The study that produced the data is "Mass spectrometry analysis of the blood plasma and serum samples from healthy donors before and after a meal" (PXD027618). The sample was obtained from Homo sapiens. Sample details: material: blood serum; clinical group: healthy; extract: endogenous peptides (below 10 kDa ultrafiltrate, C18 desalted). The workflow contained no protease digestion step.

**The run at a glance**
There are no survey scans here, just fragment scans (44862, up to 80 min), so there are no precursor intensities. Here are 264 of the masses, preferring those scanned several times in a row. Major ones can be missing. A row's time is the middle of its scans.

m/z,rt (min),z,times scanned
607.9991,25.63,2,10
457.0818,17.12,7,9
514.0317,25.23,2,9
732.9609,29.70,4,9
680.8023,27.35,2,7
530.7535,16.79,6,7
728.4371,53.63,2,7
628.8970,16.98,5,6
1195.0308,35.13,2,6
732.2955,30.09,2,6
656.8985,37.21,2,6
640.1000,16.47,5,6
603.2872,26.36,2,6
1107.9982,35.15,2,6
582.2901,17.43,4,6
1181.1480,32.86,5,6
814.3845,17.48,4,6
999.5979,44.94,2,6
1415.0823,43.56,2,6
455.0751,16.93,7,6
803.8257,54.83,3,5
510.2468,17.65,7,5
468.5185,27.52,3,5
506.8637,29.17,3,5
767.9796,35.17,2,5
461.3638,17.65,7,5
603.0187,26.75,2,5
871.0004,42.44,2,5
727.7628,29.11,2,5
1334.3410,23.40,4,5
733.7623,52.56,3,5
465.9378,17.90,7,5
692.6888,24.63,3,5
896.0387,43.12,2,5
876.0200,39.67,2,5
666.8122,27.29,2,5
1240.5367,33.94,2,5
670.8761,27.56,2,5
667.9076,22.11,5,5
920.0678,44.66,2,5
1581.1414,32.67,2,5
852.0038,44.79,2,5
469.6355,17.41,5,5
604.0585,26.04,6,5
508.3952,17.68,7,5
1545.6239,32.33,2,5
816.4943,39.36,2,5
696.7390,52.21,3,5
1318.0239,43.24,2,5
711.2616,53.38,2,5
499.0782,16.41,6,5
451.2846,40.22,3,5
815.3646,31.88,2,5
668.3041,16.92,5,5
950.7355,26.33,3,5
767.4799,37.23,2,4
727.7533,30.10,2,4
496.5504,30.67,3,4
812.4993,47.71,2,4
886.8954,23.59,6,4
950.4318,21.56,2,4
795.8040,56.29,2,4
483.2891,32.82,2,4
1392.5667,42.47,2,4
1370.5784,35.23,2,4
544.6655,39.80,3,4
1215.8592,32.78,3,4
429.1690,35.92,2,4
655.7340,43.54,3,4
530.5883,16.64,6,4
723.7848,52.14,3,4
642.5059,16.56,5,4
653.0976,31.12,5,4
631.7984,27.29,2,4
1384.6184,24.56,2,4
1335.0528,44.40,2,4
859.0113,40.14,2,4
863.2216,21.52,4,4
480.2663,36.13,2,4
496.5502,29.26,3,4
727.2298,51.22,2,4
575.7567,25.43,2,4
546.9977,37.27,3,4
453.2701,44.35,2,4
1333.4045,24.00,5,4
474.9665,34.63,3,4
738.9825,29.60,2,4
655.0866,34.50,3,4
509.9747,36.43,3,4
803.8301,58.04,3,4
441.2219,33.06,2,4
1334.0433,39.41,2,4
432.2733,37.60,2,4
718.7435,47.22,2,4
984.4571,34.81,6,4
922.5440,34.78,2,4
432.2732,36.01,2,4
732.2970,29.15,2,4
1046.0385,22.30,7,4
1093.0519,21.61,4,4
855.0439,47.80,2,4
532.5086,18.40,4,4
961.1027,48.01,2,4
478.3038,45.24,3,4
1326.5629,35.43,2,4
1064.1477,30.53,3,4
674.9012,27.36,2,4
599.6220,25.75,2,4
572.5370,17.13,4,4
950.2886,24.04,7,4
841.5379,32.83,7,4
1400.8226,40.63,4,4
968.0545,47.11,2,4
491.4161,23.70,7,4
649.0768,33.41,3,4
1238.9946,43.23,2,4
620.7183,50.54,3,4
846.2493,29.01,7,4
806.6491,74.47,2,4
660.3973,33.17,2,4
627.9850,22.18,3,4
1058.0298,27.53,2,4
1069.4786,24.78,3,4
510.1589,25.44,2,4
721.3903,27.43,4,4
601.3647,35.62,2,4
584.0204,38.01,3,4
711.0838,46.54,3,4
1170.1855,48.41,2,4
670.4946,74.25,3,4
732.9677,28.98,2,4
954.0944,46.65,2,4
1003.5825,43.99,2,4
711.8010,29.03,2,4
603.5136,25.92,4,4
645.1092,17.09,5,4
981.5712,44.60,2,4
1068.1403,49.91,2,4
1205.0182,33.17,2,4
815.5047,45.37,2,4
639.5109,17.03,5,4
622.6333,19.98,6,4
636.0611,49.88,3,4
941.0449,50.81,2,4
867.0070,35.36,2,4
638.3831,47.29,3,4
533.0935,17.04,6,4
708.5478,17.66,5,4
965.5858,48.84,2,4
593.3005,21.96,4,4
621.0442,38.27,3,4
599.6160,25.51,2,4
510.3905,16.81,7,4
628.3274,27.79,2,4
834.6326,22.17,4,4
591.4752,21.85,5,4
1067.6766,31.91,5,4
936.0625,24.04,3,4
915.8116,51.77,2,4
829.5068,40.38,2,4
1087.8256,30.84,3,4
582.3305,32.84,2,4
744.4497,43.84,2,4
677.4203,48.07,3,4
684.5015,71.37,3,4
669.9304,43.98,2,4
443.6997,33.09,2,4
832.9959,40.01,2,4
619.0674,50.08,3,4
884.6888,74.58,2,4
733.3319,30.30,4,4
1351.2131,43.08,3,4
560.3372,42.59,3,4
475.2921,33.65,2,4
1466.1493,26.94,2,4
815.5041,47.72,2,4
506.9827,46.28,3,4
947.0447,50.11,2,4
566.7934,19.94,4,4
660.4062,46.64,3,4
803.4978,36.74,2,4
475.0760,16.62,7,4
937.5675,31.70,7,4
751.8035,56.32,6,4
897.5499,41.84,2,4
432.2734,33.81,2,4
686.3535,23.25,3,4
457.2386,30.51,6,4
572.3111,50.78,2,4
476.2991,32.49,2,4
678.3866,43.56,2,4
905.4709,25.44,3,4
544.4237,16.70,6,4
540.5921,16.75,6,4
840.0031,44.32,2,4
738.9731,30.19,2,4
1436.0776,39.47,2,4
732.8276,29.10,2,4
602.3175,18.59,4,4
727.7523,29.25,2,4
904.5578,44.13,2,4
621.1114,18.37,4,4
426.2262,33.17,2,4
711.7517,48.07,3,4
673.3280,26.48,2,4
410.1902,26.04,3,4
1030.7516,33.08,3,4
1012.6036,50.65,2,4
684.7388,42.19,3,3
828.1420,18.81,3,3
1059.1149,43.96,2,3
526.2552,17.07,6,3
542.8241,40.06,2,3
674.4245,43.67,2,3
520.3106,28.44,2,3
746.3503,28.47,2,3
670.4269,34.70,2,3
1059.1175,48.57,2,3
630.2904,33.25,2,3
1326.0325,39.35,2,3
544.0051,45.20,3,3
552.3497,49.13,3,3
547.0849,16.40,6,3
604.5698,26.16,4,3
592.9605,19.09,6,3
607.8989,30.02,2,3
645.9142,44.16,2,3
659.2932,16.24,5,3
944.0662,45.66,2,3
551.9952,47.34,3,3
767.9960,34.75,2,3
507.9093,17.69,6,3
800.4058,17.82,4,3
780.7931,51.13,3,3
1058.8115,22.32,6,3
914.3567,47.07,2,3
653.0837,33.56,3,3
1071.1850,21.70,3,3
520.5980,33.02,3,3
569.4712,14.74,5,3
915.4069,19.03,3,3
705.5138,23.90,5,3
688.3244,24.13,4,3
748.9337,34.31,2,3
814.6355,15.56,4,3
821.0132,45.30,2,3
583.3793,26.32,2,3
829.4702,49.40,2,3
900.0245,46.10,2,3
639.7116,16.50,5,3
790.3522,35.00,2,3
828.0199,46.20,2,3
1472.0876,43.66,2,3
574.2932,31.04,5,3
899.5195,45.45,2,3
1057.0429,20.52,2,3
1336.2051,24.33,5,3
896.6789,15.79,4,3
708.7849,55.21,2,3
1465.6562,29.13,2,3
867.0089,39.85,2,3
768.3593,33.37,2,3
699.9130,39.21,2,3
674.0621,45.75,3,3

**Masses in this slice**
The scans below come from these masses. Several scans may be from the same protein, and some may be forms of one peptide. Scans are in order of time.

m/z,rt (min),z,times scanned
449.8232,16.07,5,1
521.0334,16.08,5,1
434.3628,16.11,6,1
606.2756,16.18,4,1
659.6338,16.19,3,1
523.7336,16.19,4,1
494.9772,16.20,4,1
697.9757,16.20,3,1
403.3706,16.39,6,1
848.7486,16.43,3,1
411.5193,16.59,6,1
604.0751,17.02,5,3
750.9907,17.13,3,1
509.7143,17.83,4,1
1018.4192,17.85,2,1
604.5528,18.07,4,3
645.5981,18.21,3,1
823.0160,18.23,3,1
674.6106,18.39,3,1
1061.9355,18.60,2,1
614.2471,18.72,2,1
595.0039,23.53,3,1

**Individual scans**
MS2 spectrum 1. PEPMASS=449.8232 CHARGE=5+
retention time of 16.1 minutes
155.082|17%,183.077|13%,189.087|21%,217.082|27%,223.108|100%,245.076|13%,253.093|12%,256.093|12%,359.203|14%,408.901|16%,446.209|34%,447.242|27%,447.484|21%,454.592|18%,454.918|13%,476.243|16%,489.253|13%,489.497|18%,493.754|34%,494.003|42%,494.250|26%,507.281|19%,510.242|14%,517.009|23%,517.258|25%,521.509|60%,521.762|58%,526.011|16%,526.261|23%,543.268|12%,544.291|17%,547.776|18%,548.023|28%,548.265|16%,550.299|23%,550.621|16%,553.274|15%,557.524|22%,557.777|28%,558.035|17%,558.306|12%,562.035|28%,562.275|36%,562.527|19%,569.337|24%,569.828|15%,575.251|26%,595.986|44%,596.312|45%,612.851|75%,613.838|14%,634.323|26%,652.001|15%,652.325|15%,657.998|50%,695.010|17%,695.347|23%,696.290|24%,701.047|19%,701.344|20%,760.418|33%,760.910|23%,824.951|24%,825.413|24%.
Suggested sequence: GSEADHEGTHSTKRGHAKSRP, fairly confident
Source protein: Fibrinogen alpha chain (FGA, P02671)
Assigned peaks:
359.203 y3
569.337 y10(2+)
612.851 y11(2+)
408.901 y11(3+)
454.592 y12(3+)
760.418 y14(2+)
507.281 y14(3+)
824.951 y15(2+)
550.299 y15(3+)
595.986 y16(3+)
634.323 y17(3+)
657.998 y18(3+)
256.093 b3-H2O

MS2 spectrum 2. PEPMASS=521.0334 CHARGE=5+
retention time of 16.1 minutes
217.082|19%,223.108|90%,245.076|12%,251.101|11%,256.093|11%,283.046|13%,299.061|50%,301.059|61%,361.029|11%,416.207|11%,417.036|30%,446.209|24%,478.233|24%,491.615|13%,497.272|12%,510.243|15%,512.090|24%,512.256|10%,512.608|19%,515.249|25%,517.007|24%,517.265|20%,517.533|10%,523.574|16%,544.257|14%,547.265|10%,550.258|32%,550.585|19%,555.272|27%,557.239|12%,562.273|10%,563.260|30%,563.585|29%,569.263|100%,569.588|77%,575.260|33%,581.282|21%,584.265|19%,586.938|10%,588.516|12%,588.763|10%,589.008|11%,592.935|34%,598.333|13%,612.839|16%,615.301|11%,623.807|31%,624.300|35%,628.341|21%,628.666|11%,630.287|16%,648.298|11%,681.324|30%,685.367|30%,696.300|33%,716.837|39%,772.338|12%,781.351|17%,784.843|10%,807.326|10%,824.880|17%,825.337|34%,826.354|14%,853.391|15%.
Suggested sequence: SYKMADEAGSEADHEGTHSTKRGH, confident
Source protein: Fibrinogen alpha chain (FGA, P02671)
Assigned peaks:
598.333 y5
685.367 y6
555.272 y10(2+)
623.807 y11(2+)
416.207 y11(3+)
681.324 y12(2+)
716.837 y13(2+)
478.233 y13(3+)
781.351 y14(2+)
824.880 y15(2+)
550.258 y15(3+)
853.391 y16(2+)
569.263 y16(3+)
592.935 y17(3+)
251.101 b2
510.243 b4
581.282 b5
696.300 b6
825.337 b7
615.301 y11-NH3(2+)
772.338 y14-H2O(2+)
563.260 b5-H2O
807.326 b7-H2O
223.108 a2
217.082 int. SE
245.076 int. DE
446.209 int. KMAD

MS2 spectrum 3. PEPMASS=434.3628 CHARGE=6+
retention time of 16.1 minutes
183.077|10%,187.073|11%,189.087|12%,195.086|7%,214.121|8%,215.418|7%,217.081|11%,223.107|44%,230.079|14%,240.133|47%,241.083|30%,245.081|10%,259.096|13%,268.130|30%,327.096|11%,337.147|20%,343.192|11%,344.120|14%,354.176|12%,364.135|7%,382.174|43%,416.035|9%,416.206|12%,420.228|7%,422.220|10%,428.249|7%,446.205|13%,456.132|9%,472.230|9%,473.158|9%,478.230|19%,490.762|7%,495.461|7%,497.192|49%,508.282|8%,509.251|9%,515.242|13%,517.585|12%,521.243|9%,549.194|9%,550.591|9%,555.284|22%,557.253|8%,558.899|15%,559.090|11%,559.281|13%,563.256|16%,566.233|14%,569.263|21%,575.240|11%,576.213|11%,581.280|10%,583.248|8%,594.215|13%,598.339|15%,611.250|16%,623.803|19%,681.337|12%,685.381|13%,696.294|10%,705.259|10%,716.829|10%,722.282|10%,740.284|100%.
Same neutral mass as scan 2, in a different charge state and at about the same time. The peaks in common include that scan's y5, y6, y10(2+), y11(2+), y11(3+), y13(2+), y13(3+) and y16(3+).
Suggested sequence: SYKMADEAGSEADHEGTHSTKRGH, fairly confident
Source protein: Fibrinogen alpha chain (FGA, P02671)
Assigned peaks:
598.339 y5
685.381 y6
343.192 y6(2+)
490.762 y9(2+)
555.284 y10(2+)
623.803 y11(2+)
416.206 y11(3+)
716.829 y13(2+)
478.230 y13(3+)
521.243 y14(3+)
569.263 y16(3+)
581.280 b5
696.294 b6
563.256 b5-H2O
223.107 a2
446.205 int. KMAD

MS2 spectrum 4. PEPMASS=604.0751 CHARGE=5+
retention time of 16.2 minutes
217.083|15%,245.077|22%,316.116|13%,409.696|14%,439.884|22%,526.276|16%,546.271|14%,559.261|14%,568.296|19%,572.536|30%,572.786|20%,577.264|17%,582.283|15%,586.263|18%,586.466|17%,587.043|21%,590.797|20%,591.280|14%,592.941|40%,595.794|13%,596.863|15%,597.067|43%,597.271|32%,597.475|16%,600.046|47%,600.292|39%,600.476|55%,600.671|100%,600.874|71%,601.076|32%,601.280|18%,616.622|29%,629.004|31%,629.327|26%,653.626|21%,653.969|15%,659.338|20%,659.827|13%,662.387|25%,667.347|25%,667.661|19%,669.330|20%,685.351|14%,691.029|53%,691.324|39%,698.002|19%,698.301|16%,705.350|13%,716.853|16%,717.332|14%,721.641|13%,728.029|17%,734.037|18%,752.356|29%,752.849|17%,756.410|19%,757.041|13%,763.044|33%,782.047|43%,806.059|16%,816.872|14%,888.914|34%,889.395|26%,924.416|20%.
Suggested sequence: none found

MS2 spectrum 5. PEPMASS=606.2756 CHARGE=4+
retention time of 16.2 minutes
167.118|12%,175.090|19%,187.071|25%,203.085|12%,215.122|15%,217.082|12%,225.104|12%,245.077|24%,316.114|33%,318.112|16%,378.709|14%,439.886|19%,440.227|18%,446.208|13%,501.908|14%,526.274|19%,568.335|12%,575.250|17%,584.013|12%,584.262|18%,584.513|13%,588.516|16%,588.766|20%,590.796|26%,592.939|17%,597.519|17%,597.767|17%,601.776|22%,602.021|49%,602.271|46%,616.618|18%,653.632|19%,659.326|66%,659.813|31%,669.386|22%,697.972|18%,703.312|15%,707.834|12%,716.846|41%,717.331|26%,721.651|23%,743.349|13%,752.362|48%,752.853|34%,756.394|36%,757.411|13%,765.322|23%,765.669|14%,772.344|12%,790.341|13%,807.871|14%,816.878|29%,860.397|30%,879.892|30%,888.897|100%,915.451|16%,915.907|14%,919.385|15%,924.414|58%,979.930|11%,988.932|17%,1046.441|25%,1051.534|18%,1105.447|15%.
Suggested sequence: KMADEAGSEADHEGTHSTKRGHA, confident
Source protein: Fibrinogen alpha chain (FGA, P02671)
Assigned peaks:
568.335 y5
669.386 y6
378.709 y7(2+)
1051.534 y10
526.274 y10(2+)
590.796 y11(2+)
659.326 y12(2+)
439.886 y12(3+)
716.846 y13(2+)
752.362 y14(2+)
501.908 y14(3+)
816.878 y15(2+)
860.397 y16(2+)
888.897 y17(2+)
592.939 y17(3+)
924.414 y18(2+)
616.618 y18(3+)
988.932 y19(2+)
697.972 y20(3+)
721.651 y21(3+)
446.208 b4
575.250 b5
703.312 b7
790.341 b8
919.385 b9
1105.447 b11
765.322 b15(2+)
707.834 y13-H2O(2+)
743.349 y14-H2O(2+)
807.871 y15-H2O(2+)
879.892 y17-H2O(2+)
915.907 y18-NH3(2+)
979.930 y19-H2O(2+)
601.776 prec-H2O(4+)
602.021 prec-NH3(4+)
175.090 int. MA-CO
187.071 int. AD
203.085 int. MA
217.082 int. SE
245.077 int. DE
316.114 int. ADE
318.112 int. MAD
602.271 prec-NH3(4+)+i

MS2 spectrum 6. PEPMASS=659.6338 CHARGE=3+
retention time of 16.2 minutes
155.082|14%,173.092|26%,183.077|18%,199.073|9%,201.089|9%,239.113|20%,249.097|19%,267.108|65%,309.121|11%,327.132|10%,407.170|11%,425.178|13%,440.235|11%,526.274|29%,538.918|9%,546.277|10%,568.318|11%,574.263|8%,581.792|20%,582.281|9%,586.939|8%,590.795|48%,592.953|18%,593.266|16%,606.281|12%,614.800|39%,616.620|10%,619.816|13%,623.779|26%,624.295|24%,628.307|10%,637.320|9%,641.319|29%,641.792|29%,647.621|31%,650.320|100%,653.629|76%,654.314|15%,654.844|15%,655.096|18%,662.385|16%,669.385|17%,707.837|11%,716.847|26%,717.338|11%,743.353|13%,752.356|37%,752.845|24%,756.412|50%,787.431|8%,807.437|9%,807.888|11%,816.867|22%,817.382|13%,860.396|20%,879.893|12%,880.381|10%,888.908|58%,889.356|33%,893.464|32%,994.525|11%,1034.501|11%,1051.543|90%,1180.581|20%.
Against scan 5, this peptide measures about 445.19 Da lighter. Recurring here: that scan's y10(2+), y11(2+), y13(2+), y14(2+), y15(2+), y16(2+), y17(2+) and y18(3+).
Suggested sequence: EAGSEADHEGTHSTKRGHA, confident
Source protein: Fibrinogen alpha chain (FGA, P02671)
Assigned peaks:
440.235 y4
669.385 y6
756.412 y7
893.464 y8
994.525 y9
1051.543 y10
526.274 y10(2+)
1180.581 y11
590.795 y11(2+)
716.847 y13(2+)
752.356 y14(2+)
816.867 y15(2+)
860.396 y16(2+)
888.908 y17(2+)
616.620 y18(3+)
201.089 b2
1034.501 y10-NH3
581.792 y11-H2O(2+)
582.281 y11-NH3(2+)
650.320 y12-H2O(2+)
707.837 y13-H2O(2+)
743.353 y14-H2O(2+)
879.893 y17-H2O(2+)
880.381 y17-NH3(2+)
183.077 b2-H2O
327.132 b4-H2O
173.092 a2
653.629 prec-H2O(3+)
239.113 int. TH
249.097 int. HE-H2O
267.108 int. HE
425.178 int. HEGT

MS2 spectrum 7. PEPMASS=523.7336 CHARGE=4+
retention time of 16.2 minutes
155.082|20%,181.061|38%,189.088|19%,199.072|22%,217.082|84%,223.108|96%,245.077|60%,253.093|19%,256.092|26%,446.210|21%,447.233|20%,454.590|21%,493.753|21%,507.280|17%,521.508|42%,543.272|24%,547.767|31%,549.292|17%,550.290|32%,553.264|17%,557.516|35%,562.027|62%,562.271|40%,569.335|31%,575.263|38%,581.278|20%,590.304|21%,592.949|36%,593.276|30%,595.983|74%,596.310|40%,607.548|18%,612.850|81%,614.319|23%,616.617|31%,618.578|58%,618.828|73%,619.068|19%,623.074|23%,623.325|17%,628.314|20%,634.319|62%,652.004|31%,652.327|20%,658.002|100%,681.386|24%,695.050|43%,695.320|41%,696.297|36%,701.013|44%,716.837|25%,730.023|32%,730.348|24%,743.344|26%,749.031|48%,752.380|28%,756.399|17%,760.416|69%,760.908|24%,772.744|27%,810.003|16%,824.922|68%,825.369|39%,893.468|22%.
Against scan 6, the neutral mass is about 115.03 Da heavier. The peaks in common include scan 6's y8, y13(2+) and y18(3+).
Suggested sequence: DEAGSEADHEGTHSTKRGHA, fairly confident
Source protein: Fibrinogen alpha chain (FGA, P02671)
Assigned peaks:
893.468 y8
447.233 y8(2+)
716.837 y13(2+)
616.617 y18(3+)
245.077 b2
743.344 y14-H2O(2+)
217.082 a2

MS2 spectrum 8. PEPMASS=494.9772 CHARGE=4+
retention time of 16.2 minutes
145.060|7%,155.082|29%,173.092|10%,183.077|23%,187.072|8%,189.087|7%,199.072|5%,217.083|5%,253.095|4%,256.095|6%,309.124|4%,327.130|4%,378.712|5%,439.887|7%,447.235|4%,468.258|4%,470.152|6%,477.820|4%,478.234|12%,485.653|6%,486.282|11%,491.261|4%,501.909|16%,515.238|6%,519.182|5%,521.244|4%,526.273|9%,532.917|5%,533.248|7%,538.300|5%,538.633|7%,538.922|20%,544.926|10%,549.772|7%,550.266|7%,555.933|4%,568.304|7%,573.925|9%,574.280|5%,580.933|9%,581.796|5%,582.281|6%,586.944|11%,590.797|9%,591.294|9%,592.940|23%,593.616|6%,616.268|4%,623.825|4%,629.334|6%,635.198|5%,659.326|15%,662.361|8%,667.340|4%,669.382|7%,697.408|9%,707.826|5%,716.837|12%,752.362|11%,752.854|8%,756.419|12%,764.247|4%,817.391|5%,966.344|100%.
The same neutral mass as scan 6, at another charge and at about the same time. Recurring here: scan 6's y6, y7, y10(2+), y11(2+), y13(2+) and y14(2+).
Suggested sequence: EAGSEADHEGTHSTKRGHA, confident
Source protein: Fibrinogen alpha chain (FGA, P02671)
Assigned peaks:
669.382 y6
756.419 y7
378.712 y7(2+)
447.235 y8(2+)
526.273 y10(2+)
590.797 y11(2+)
659.326 y12(2+)
439.887 y12(3+)
716.837 y13(2+)
478.234 y13(3+)
752.362 y14(2+)
501.909 y14(3+)
544.926 y15(3+)
573.925 y16(3+)
592.940 y17(3+)
581.796 y11-H2O(2+)
582.281 y11-NH3(2+)
707.826 y13-H2O(2+)
183.077 b2-H2O
327.130 b4-H2O
173.092 a2
591.294 y11(2+)+i

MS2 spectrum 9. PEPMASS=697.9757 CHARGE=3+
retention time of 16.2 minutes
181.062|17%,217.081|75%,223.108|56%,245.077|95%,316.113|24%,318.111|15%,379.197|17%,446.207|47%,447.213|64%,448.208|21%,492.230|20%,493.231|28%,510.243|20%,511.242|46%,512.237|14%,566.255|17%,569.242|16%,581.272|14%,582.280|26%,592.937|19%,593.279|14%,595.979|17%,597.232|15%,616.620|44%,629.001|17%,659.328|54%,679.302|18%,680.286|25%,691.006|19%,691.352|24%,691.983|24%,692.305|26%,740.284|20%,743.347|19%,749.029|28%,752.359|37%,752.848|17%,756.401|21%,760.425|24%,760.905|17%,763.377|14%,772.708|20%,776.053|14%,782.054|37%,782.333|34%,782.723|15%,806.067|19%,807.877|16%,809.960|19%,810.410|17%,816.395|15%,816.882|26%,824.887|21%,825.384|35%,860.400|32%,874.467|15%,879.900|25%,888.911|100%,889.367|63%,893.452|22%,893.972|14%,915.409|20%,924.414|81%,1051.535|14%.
Relative to scan 8, this peptide measures about 115.03 Da heavier. Recurring here: that scan's y7, y12(2+), y14(2+) and y17(3+).
Suggested sequence: DEAGSEADHEGTHSTKRGHA, fairly confident
Source protein: Fibrinogen alpha chain (FGA, P02671)
Assigned peaks:
756.401 y7
1051.535 y10
659.328 y12(2+)
752.359 y14(2+)
816.882 y15(2+)
860.400 y16(2+)
888.911 y17(2+)
592.937 y17(3+)
924.414 y18(2+)
616.620 y18(3+)
245.077 b2
316.113 b3
582.280 y11-NH3(2+)
743.347 y14-H2O(2+)
807.877 y15-H2O(2+)
879.900 y17-H2O(2+)
915.409 y18-H2O(2+)
217.081 a2
691.983 prec-H2O(3+)
692.305 prec-NH3(3+)

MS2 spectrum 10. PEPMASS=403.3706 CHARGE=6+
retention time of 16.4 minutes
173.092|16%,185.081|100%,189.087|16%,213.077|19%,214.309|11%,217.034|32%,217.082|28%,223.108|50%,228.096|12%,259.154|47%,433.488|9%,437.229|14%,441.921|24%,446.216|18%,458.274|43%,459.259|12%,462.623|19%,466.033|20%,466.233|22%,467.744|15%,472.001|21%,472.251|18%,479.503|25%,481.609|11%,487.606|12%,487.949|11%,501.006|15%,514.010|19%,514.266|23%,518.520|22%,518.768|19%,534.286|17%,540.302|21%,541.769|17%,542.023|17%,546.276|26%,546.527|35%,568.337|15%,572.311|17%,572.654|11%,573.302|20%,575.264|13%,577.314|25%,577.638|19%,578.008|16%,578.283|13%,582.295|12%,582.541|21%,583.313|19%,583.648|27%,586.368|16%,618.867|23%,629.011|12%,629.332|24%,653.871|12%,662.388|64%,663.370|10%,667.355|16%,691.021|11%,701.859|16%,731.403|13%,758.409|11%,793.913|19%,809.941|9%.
Suggested sequence: AGSEADHEGTHSTKRGHAKSRPV, confident
Source protein: Fibrinogen alpha chain (FGA, P02671)
Assigned peaks:
458.274 y4
586.368 y5
568.337 y10(2+)
618.867 y11(2+)
662.388 y12(2+)
441.921 y12(3+)
487.606 y13(3+)
809.941 y15(2+)
540.302 y15(3+)
583.313 y16(3+)
629.011 y17(3+)
667.355 y18(3+)
691.021 y19(3+)
653.871 y12-NH3(2+)
583.648 y16(3+)+i

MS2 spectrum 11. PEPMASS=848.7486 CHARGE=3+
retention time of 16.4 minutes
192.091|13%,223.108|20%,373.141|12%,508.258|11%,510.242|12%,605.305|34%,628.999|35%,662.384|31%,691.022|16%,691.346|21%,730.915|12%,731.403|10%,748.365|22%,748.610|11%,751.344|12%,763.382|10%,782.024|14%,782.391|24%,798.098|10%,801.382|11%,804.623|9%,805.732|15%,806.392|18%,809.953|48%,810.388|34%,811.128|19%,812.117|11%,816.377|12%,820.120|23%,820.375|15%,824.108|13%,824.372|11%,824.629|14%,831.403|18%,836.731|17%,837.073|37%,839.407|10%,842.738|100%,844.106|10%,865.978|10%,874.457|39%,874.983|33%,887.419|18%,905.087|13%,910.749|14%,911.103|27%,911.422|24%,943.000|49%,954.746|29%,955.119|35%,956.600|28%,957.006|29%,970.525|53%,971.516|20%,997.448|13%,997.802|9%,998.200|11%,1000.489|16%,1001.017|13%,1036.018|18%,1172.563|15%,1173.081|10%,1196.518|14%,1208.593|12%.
Relative to scan 8, the neutral mass is about 567.34 Da heavier. Moved by the same mass, divided by the ion's charge: that scan's y7(2+) to 662.384 (y12(2+) here), y8(2+) to 730.915 (y13(2+) here), y10(2+) to 809.953 (y15(2+) here), y11(2+) to 874.457 (y16(2+) here), y12(2+) to 943.000 (y17(2+) here).
Suggested sequence: EAGSEADHEGTHSTKRGHAKSRPV, fairly confident
Source protein: Fibrinogen alpha chain (FGA, P02671)
Assigned peaks:
662.384 y12(2+)
730.915 y13(2+)
809.953 y15(2+)
874.457 y16(2+)
943.000 y17(2+)
1036.018 y19(2+)
1172.563 y22(2+)
805.732 y23(3+)
842.738 prec-H2O(3+)

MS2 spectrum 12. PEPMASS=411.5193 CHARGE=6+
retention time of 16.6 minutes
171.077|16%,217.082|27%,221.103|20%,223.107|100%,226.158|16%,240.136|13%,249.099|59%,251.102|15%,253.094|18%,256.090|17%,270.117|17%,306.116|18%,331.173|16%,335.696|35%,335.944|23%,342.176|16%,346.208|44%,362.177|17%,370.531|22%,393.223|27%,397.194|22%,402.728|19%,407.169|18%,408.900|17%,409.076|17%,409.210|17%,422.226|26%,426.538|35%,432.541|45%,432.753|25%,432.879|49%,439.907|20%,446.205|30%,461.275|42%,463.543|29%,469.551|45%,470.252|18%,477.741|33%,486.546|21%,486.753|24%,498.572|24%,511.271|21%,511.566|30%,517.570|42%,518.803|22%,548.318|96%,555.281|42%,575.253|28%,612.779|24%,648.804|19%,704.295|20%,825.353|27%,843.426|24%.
Against scan 2, the neutral mass is about 137.06 Da lighter. The peaks in common include that scan's b2 and b7. Moved by the same mass, divided by the ion's charge: scan 2's y5 to 461.275 (y4 here), y6 to 548.318 (y5 here), y10(2+) to 486.753 (y9(2+) here), y11(2+) to 555.281 (y10(2+) here), y13(3+) to 432.541 (y12(3+) here).
Suggested sequence: SYKMADEAGSEADHEGTHSTKRG, fairly confident
Source protein: Fibrinogen alpha chain (FGA, P02671)
Assigned peaks:
461.275 y4
548.318 y5
422.226 y8(2+)
486.753 y9(2+)
555.281 y10(2+)
612.779 y11(2+)
432.541 y12(3+)
251.102 b2
825.353 b7
477.741 y9-H2O(2+)
362.177 b3-NH3
223.107 a2
446.205 int. KMAD
432.879 y12(3+)+i

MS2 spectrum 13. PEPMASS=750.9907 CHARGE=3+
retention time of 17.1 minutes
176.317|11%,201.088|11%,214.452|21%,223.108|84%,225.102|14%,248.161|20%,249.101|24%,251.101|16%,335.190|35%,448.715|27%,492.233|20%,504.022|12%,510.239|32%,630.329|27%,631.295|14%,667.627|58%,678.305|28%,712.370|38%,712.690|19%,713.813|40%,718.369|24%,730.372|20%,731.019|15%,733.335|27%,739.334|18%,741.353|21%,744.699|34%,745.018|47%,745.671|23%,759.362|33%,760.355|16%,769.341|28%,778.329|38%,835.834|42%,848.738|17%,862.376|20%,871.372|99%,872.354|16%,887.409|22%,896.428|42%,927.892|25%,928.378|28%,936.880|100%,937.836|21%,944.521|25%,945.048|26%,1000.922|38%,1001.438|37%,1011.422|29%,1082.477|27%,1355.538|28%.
Compared with scan 12, the neutral mass is about 213.12 Da lighter. The peaks in common include scan 12's b2. Shifted by that mass, divided by the ion's charge: that scan's y5 to 335.190 (y3 here), y10(2+) to 448.715 (y8(2+) here).
Suggested sequence: SYKMADEAGSEADHEGTHSTK, confident
Source protein: Fibrinogen alpha chain (FGA, P02671)
Assigned peaks:
248.161 y2
335.190 y3
630.329 y6
759.362 y7
896.428 y8
448.715 y8(2+)
1082.477 y10
678.305 y13(2+)
713.813 y14(2+)
778.329 y15(2+)
835.834 y16(2+)
871.372 y17(2+)
936.880 y18(2+)
1000.922 y19(2+)
667.627 y19(3+)
251.101 b2
510.239 b4
1355.538 b13
741.353 y7-H2O
769.341 y15-H2O(2+)
862.376 y17-H2O(2+)
927.892 y18-H2O(2+)
928.378 y18-NH3(2+)
492.233 b4-H2O
223.108 a2
201.088 int. EA

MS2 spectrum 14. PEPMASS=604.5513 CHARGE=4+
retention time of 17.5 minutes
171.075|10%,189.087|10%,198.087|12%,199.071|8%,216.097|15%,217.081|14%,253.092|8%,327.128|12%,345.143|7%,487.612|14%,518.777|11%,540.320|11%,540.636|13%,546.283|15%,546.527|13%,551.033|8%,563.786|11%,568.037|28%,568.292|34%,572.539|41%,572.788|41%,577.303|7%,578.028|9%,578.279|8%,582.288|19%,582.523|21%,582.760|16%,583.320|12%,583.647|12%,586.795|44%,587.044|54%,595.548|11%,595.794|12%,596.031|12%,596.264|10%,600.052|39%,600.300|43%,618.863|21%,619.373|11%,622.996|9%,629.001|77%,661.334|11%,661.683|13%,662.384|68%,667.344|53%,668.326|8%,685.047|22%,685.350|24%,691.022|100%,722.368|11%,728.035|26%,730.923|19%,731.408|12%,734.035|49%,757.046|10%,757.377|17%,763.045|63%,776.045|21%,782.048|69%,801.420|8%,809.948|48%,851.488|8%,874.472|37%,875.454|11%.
The same neutral mass as scan 10, in a different charge state. Shared peaks include scan 10's y11(2+), y12(2+), y13(3+), y15(2+), y16(3+), y17(3+), y18(3+) and y19(3+).
Suggested sequence: AGSEADHEGTHSTKRGHAKSRPV, confident
Source protein: Fibrinogen alpha chain (FGA, P02671)
Assigned peaks:
851.488 y8
618.863 y11(2+)
662.384 y12(2+)
730.923 y13(2+)
487.612 y13(3+)
809.948 y15(2+)
874.472 y16(2+)
583.320 y16(3+)
629.001 y17(3+)
667.344 y18(3+)
691.022 y19(3+)
734.035 y20(3+)
763.045 y21(3+)
572.539 y21(4+)
782.048 y22(3+)
586.795 y22(4+)
216.097 b3
345.143 b4
801.420 y15-NH3(2+)
198.087 b3-H2O
327.128 b4-H2O
600.052 prec-H2O(4+)
600.300 prec-NH3(4+)
171.075 int. ST-H2O
189.087 int. ST
199.071 int. SE-H2O
217.081 int. SE
253.092 int. DH
572.788 y21(4+)+i
587.044 y22(4+)+i

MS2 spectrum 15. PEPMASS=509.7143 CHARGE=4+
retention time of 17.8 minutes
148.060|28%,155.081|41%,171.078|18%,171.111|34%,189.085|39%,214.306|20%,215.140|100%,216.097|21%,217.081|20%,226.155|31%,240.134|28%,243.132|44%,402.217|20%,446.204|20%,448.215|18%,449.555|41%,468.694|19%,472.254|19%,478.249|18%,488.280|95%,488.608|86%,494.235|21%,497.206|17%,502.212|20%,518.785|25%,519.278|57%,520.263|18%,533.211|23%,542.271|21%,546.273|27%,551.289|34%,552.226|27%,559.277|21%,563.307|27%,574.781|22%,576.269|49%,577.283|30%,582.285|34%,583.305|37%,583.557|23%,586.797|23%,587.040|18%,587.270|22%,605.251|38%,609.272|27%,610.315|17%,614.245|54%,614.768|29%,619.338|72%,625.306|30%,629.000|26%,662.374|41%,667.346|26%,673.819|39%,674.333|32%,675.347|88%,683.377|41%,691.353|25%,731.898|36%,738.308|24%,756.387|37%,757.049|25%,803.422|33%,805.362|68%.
Suggested sequence: YKMADEAGSEADHEGTHST, tentative
Source protein: Fibrinogen alpha chain (FGA, P02671), if the peptide is right
Assigned peaks:
614.245 y12(2+)
494.235 b4
609.272 b5
738.308 b6
189.085 y2-H2O
605.251 y12-H2O(2+)
468.694 b9-NH3(2+)
533.211 b10-NH3(2+)

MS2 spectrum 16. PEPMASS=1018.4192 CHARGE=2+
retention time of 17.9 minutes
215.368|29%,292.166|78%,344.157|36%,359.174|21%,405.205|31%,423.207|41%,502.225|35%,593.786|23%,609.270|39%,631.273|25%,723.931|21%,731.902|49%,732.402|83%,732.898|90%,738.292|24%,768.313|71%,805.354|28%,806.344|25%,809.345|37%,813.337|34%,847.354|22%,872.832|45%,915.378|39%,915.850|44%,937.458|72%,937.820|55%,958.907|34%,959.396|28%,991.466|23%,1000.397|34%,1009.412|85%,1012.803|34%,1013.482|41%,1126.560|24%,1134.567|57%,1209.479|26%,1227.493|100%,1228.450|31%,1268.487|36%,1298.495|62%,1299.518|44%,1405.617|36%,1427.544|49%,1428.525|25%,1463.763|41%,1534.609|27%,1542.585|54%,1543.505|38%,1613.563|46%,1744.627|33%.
Suggested sequence: YKMADEAGSEADHEGTHST, confident
Source protein: Fibrinogen alpha chain (FGA, P02671)
Assigned peaks:
344.157 y3
502.225 y5
631.273 y6
768.313 y7
1227.493 y12
1427.544 y14
1542.585 y15
872.832 y17(2+)
292.166 b2
423.207 b3
609.270 b5
809.345 b7
1268.487 b12
1534.609 b14
915.378 b17(2+)
958.907 b18(2+)
1209.479 y12-H2O
1009.412 prec-H2O(2+)

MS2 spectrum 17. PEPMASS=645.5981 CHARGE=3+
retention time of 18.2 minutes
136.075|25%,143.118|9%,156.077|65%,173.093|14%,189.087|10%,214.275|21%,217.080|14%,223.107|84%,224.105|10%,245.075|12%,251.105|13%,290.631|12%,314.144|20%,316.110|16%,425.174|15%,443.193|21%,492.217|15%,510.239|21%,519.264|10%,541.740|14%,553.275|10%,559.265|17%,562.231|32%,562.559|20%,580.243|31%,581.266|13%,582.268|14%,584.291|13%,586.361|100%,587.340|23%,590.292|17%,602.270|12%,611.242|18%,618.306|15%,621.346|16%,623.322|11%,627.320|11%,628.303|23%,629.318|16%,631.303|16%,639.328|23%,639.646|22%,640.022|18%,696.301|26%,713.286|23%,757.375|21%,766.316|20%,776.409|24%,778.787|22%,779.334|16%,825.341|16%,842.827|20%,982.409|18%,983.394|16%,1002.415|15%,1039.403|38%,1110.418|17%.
Relative to scan 13, the neutral mass is about 316.18 Da lighter. Recurring here: that scan's b2 and b4. Moved by the same mass, divided by the ion's charge: that scan's y6 to 314.144 (y3 here), y7 to 443.193 (y4 here), y8 to 580.243 (y5 here), y8(2+) to 290.631 (y5(2+) here), y10 to 766.316 (y7 here).
Suggested sequence: SYKMADEAGSEADHEGTH, confident
Source protein: Fibrinogen alpha chain (FGA, P02671)
Assigned peaks:
156.077 y1
314.144 y3
443.193 y4
580.243 y5
290.631 y5(2+)
766.316 y7
1039.403 y10
713.286 y14(2+)
778.787 y15(2+)
251.105 b2
510.239 b4
581.266 b5
696.301 b6
825.341 b7
425.174 y4-H2O
562.231 y5-H2O
611.242 y12-H2O(2+)
223.107 a2
189.087 int. SE-CO
217.080 int. SE
245.075 int. DE
136.075 Imm-Y

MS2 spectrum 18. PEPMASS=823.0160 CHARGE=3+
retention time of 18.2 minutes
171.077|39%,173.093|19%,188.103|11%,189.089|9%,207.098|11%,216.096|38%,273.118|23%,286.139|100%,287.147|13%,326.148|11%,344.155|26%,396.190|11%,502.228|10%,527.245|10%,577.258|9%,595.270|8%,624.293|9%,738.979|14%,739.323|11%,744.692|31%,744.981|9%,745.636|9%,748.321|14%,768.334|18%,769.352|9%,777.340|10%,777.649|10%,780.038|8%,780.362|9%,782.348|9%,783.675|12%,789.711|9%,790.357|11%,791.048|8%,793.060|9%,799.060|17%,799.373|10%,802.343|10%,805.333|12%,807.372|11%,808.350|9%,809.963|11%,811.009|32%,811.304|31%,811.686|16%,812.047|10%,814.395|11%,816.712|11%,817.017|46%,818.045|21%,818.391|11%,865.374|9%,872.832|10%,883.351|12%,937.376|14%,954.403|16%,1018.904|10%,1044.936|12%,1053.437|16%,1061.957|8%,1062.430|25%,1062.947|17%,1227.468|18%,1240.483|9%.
Compared with scan 16, the neutral mass is about 431.20 Da heavier. Recurring here: that scan's y3, y5, y12 and y17(2+).
Suggested sequence: ESKSYKMADEAGSEADHEGTHST, fairly confident
Source protein: Fibrinogen alpha chain (FGA, P02671)
Assigned peaks:
207.098 y2
344.155 y3
502.228 y5
768.334 y7
883.351 y8
954.403 y9
1227.468 y12
872.832 y17(2+)
173.093 b3(2+)
595.270 b5
1062.430 b20(2+)
326.148 y3-H2O
577.258 b5-H2O
748.321 b14-H2O(2+)
1053.437 b20-H2O(2+)
189.089 a2
817.017 prec-H2O(3+)
216.096 int. AGS

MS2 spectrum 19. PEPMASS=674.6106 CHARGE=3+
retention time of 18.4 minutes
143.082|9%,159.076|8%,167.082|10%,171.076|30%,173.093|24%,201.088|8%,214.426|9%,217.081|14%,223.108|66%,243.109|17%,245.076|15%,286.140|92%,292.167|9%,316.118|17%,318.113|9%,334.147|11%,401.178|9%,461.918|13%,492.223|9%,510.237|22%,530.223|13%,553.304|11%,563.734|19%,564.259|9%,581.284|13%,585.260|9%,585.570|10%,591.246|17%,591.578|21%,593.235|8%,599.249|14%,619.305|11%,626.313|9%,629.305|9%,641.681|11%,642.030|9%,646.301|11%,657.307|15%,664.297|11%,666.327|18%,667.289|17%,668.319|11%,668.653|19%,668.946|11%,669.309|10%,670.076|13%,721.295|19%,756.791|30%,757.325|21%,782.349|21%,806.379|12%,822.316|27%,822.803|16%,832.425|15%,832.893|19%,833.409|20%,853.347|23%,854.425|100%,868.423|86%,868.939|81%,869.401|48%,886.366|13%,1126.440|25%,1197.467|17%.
Against scan 17, this peptide measures about 87.04 Da heavier. Shared peaks include that scan's b4. Moved by the same mass, divided by the ion's charge: that scan's y1 to 243.109 (y2 here), y3 to 401.178 (y4 here), y4 to 530.223 (y5 here), y5 to 667.289 (y6 here), y5(2+) to 334.147 (y6(2+) here).
Suggested sequence: SYKMADEAGSEADHEGTHS, confident
Source protein: Fibrinogen alpha chain (FGA, P02671)
Assigned peaks:
243.109 y2
401.178 y4
530.223 y5
667.289 y6
334.147 y6(2+)
853.347 y8
1126.440 y11
563.734 y11(2+)
1197.467 y12
599.249 y12(2+)
756.791 y15(2+)
822.316 y16(2+)
886.366 y17(2+)
591.246 y17(3+)
510.237 b4
581.284 b5
492.223 b4-H2O
564.259 b5-NH3
223.108 a2
668.946 prec-NH3(3+)
318.113 int. MAD
591.578 y17(3+)+i

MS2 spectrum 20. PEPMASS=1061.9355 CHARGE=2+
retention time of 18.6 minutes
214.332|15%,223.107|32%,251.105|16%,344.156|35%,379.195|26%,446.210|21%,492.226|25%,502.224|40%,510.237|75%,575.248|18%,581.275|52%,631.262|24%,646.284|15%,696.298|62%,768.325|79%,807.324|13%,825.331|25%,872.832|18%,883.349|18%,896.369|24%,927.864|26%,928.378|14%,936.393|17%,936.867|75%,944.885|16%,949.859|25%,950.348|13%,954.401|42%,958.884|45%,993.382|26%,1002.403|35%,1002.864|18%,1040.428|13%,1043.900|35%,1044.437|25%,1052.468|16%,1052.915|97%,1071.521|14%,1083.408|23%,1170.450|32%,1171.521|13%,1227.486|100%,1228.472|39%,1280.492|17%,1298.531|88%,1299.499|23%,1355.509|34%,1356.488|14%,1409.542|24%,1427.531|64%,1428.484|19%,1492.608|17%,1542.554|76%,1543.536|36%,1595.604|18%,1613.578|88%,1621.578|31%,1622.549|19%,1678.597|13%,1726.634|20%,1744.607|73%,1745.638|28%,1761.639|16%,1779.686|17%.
Relative to scan 16, the neutral mass is about 87.03 Da heavier. Recurring here: that scan's y3, y5, y6, y7, y12 and y17(2+). Moved by the same mass, divided by the ion's charge: that scan's b2 to 379.195 (b3 here), b3 to 510.237 (b4 here), b5 to 696.298 (b6 here), b7 to 896.369 (b8 here), b17(2+) to 958.884 (b18(2+) here).
Suggested sequence: SYKMADEAGSEADHEGTHST, confident
Source protein: Fibrinogen alpha chain (FGA, P02671)
Assigned peaks:
344.156 y3
502.224 y5
631.262 y6
768.325 y7
883.349 y8
954.401 y9
1170.450 y11
1227.486 y12
1298.531 y13
807.324 y16(2+)
872.832 y17(2+)
251.105 b2
379.195 b3
510.237 b4
581.275 b5
696.298 b6
825.331 b7
896.369 b8
1040.428 b10
1492.608 b14
1779.686 b17
958.884 b18(2+)
1002.403 b19(2+)
1280.492 y13-H2O
1409.542 y14-H2O
1595.604 y16-H2O
1726.634 y17-H2O
927.864 y18-H2O(2+)
928.378 y18-NH3(2+)
492.226 b4-H2O
936.393 b9-NH3
993.382 b19-H2O(2+)
223.107 a2
1052.915 prec-H2O(2+)

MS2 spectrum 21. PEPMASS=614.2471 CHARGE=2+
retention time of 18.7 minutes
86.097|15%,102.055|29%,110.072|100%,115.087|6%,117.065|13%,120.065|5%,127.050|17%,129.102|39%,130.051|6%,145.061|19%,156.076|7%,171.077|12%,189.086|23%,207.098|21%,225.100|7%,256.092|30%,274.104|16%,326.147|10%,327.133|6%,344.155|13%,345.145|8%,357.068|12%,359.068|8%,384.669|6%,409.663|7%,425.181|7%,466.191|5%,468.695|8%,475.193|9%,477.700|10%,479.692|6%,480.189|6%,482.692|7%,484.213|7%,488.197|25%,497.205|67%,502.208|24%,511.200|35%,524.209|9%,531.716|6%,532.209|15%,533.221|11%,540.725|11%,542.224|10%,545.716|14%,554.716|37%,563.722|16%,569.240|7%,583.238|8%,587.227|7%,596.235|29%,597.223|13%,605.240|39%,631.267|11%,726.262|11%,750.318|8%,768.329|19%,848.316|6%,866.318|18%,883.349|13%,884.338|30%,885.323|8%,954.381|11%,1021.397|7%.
Relative to scan 16, this peptide measures about 808.34 Da lighter. Recurring here: scan 16's y3, y6 and y7. Moved by the same mass, divided by the ion's charge: scan 16's b14 to 726.262 (b7 here), b17(2+) to 511.200 (b10(2+) here).
Suggested sequence: GSEADHEGTHST, confident
Source protein: Fibrinogen alpha chain (FGA, P02671)
Assigned peaks:
120.065 y1
207.098 y2
344.155 y3
631.267 y6
768.329 y7
384.669 y7(2+)
883.349 y8
954.381 y9
477.700 y9(2+)
542.224 y10(2+)
145.061 b2
274.104 b3
345.145 b4
597.223 b6
726.262 b7
884.338 b9
1021.397 b10
511.200 b10(2+)
554.716 b11(2+)
102.055 y1-H2O
189.086 y2-H2O
326.147 y3-H2O
484.213 y5-H2O
750.318 y7-H2O
468.695 y9-H2O(2+)
533.221 y10-H2O(2+)
127.050 b2-H2O
256.092 b3-H2O
327.133 b4-H2O
866.318 b9-H2O
545.716 b11-H2O(2+)
117.065 a2
605.240 prec-H2O(2+)
225.100 int. HS
425.181 int. HEGT
110.072 Imm-H

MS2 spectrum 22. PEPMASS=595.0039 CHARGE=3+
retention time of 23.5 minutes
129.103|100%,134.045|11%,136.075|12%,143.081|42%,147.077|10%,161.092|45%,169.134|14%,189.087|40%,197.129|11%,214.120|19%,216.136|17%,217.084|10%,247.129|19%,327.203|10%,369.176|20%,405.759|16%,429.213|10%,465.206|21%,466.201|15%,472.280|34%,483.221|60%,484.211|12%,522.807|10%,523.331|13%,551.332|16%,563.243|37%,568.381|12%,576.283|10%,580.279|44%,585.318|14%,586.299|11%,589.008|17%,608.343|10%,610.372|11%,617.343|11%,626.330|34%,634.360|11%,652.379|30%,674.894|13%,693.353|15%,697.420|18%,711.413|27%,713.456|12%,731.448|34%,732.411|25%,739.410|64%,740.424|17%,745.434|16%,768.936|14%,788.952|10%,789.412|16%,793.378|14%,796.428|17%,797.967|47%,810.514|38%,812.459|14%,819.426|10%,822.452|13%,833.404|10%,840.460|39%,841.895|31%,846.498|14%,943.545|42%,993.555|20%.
Suggested sequence: STPRPSITPTKKIELD, confident
Source protein: Phospholipid transfer protein C2CD2L (C2CD2L, O14523)
Assigned peaks:
134.045 y1
247.129 y2
617.343 y5
745.434 y6
846.498 y7
943.545 y8
472.280 y8(2+)
522.807 y9(2+)
797.967 y14(2+)
189.087 b2
626.330 b6
739.410 b7
840.460 b8
768.936 b14(2+)
740.424 y13-H2O(2+)
788.952 y14-H2O(2+)
822.452 b8-H2O
161.092 a2
711.413 a7
812.459 a8
589.008 prec-H2O(3+)
327.203 int. PTK
551.332 int. PRPSI
568.381 int. PTKKI
652.379 int. PRPSIT

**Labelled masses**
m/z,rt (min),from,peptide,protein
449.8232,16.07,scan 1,GSEADHEGTHSTKRGHAKSRP,FGA
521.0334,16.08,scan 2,SYKMADEAGSEADHEGTHSTKRGH,FGA
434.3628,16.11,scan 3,SYKMADEAGSEADHEGTHSTKRGH,FGA
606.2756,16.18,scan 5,KMADEAGSEADHEGTHSTKRGHA,FGA
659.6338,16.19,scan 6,EAGSEADHEGTHSTKRGHA,FGA
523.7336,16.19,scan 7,DEAGSEADHEGTHSTKRGHA,FGA
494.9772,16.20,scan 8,EAGSEADHEGTHSTKRGHA,FGA
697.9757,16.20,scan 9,DEAGSEADHEGTHSTKRGHA,FGA
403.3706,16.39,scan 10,AGSEADHEGTHSTKRGHAKSRPV,FGA
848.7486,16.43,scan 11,EAGSEADHEGTHSTKRGHAKSRPV,FGA
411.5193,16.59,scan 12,SYKMADEAGSEADHEGTHSTKRG,FGA
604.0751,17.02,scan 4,unlabelled,-
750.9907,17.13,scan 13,SYKMADEAGSEADHEGTHSTK,FGA
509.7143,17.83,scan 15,YKMADEAGSEADHEGTHST (uncertain),"FGA, if the peptide is right"
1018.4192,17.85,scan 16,YKMADEAGSEADHEGTHST,FGA
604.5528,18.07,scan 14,AGSEADHEGTHSTKRGHAKSRPV,FGA
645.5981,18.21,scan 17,SYKMADEAGSEADHEGTH,FGA
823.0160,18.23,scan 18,ESKSYKMADEAGSEADHEGTHST,FGA
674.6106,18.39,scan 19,SYKMADEAGSEADHEGTHS,FGA
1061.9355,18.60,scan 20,SYKMADEAGSEADHEGTHST,FGA
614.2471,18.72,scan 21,GSEADHEGTHST,FGA
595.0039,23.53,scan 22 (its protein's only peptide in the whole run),STPRPSITPTKKIELD,C2CD2L (rests on one peptide)

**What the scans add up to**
- Scans 1, 2, 3, 5, 6, 7, 8, 9, 10, 11, 12, 13, 14, 16, 17, 18, 19, 20 and 21: 15 peptides of Fibrinogen alpha chain (FGA, P02671). These scans cover residues 597-629 of its 866 residues. Scan 15 may belong here too.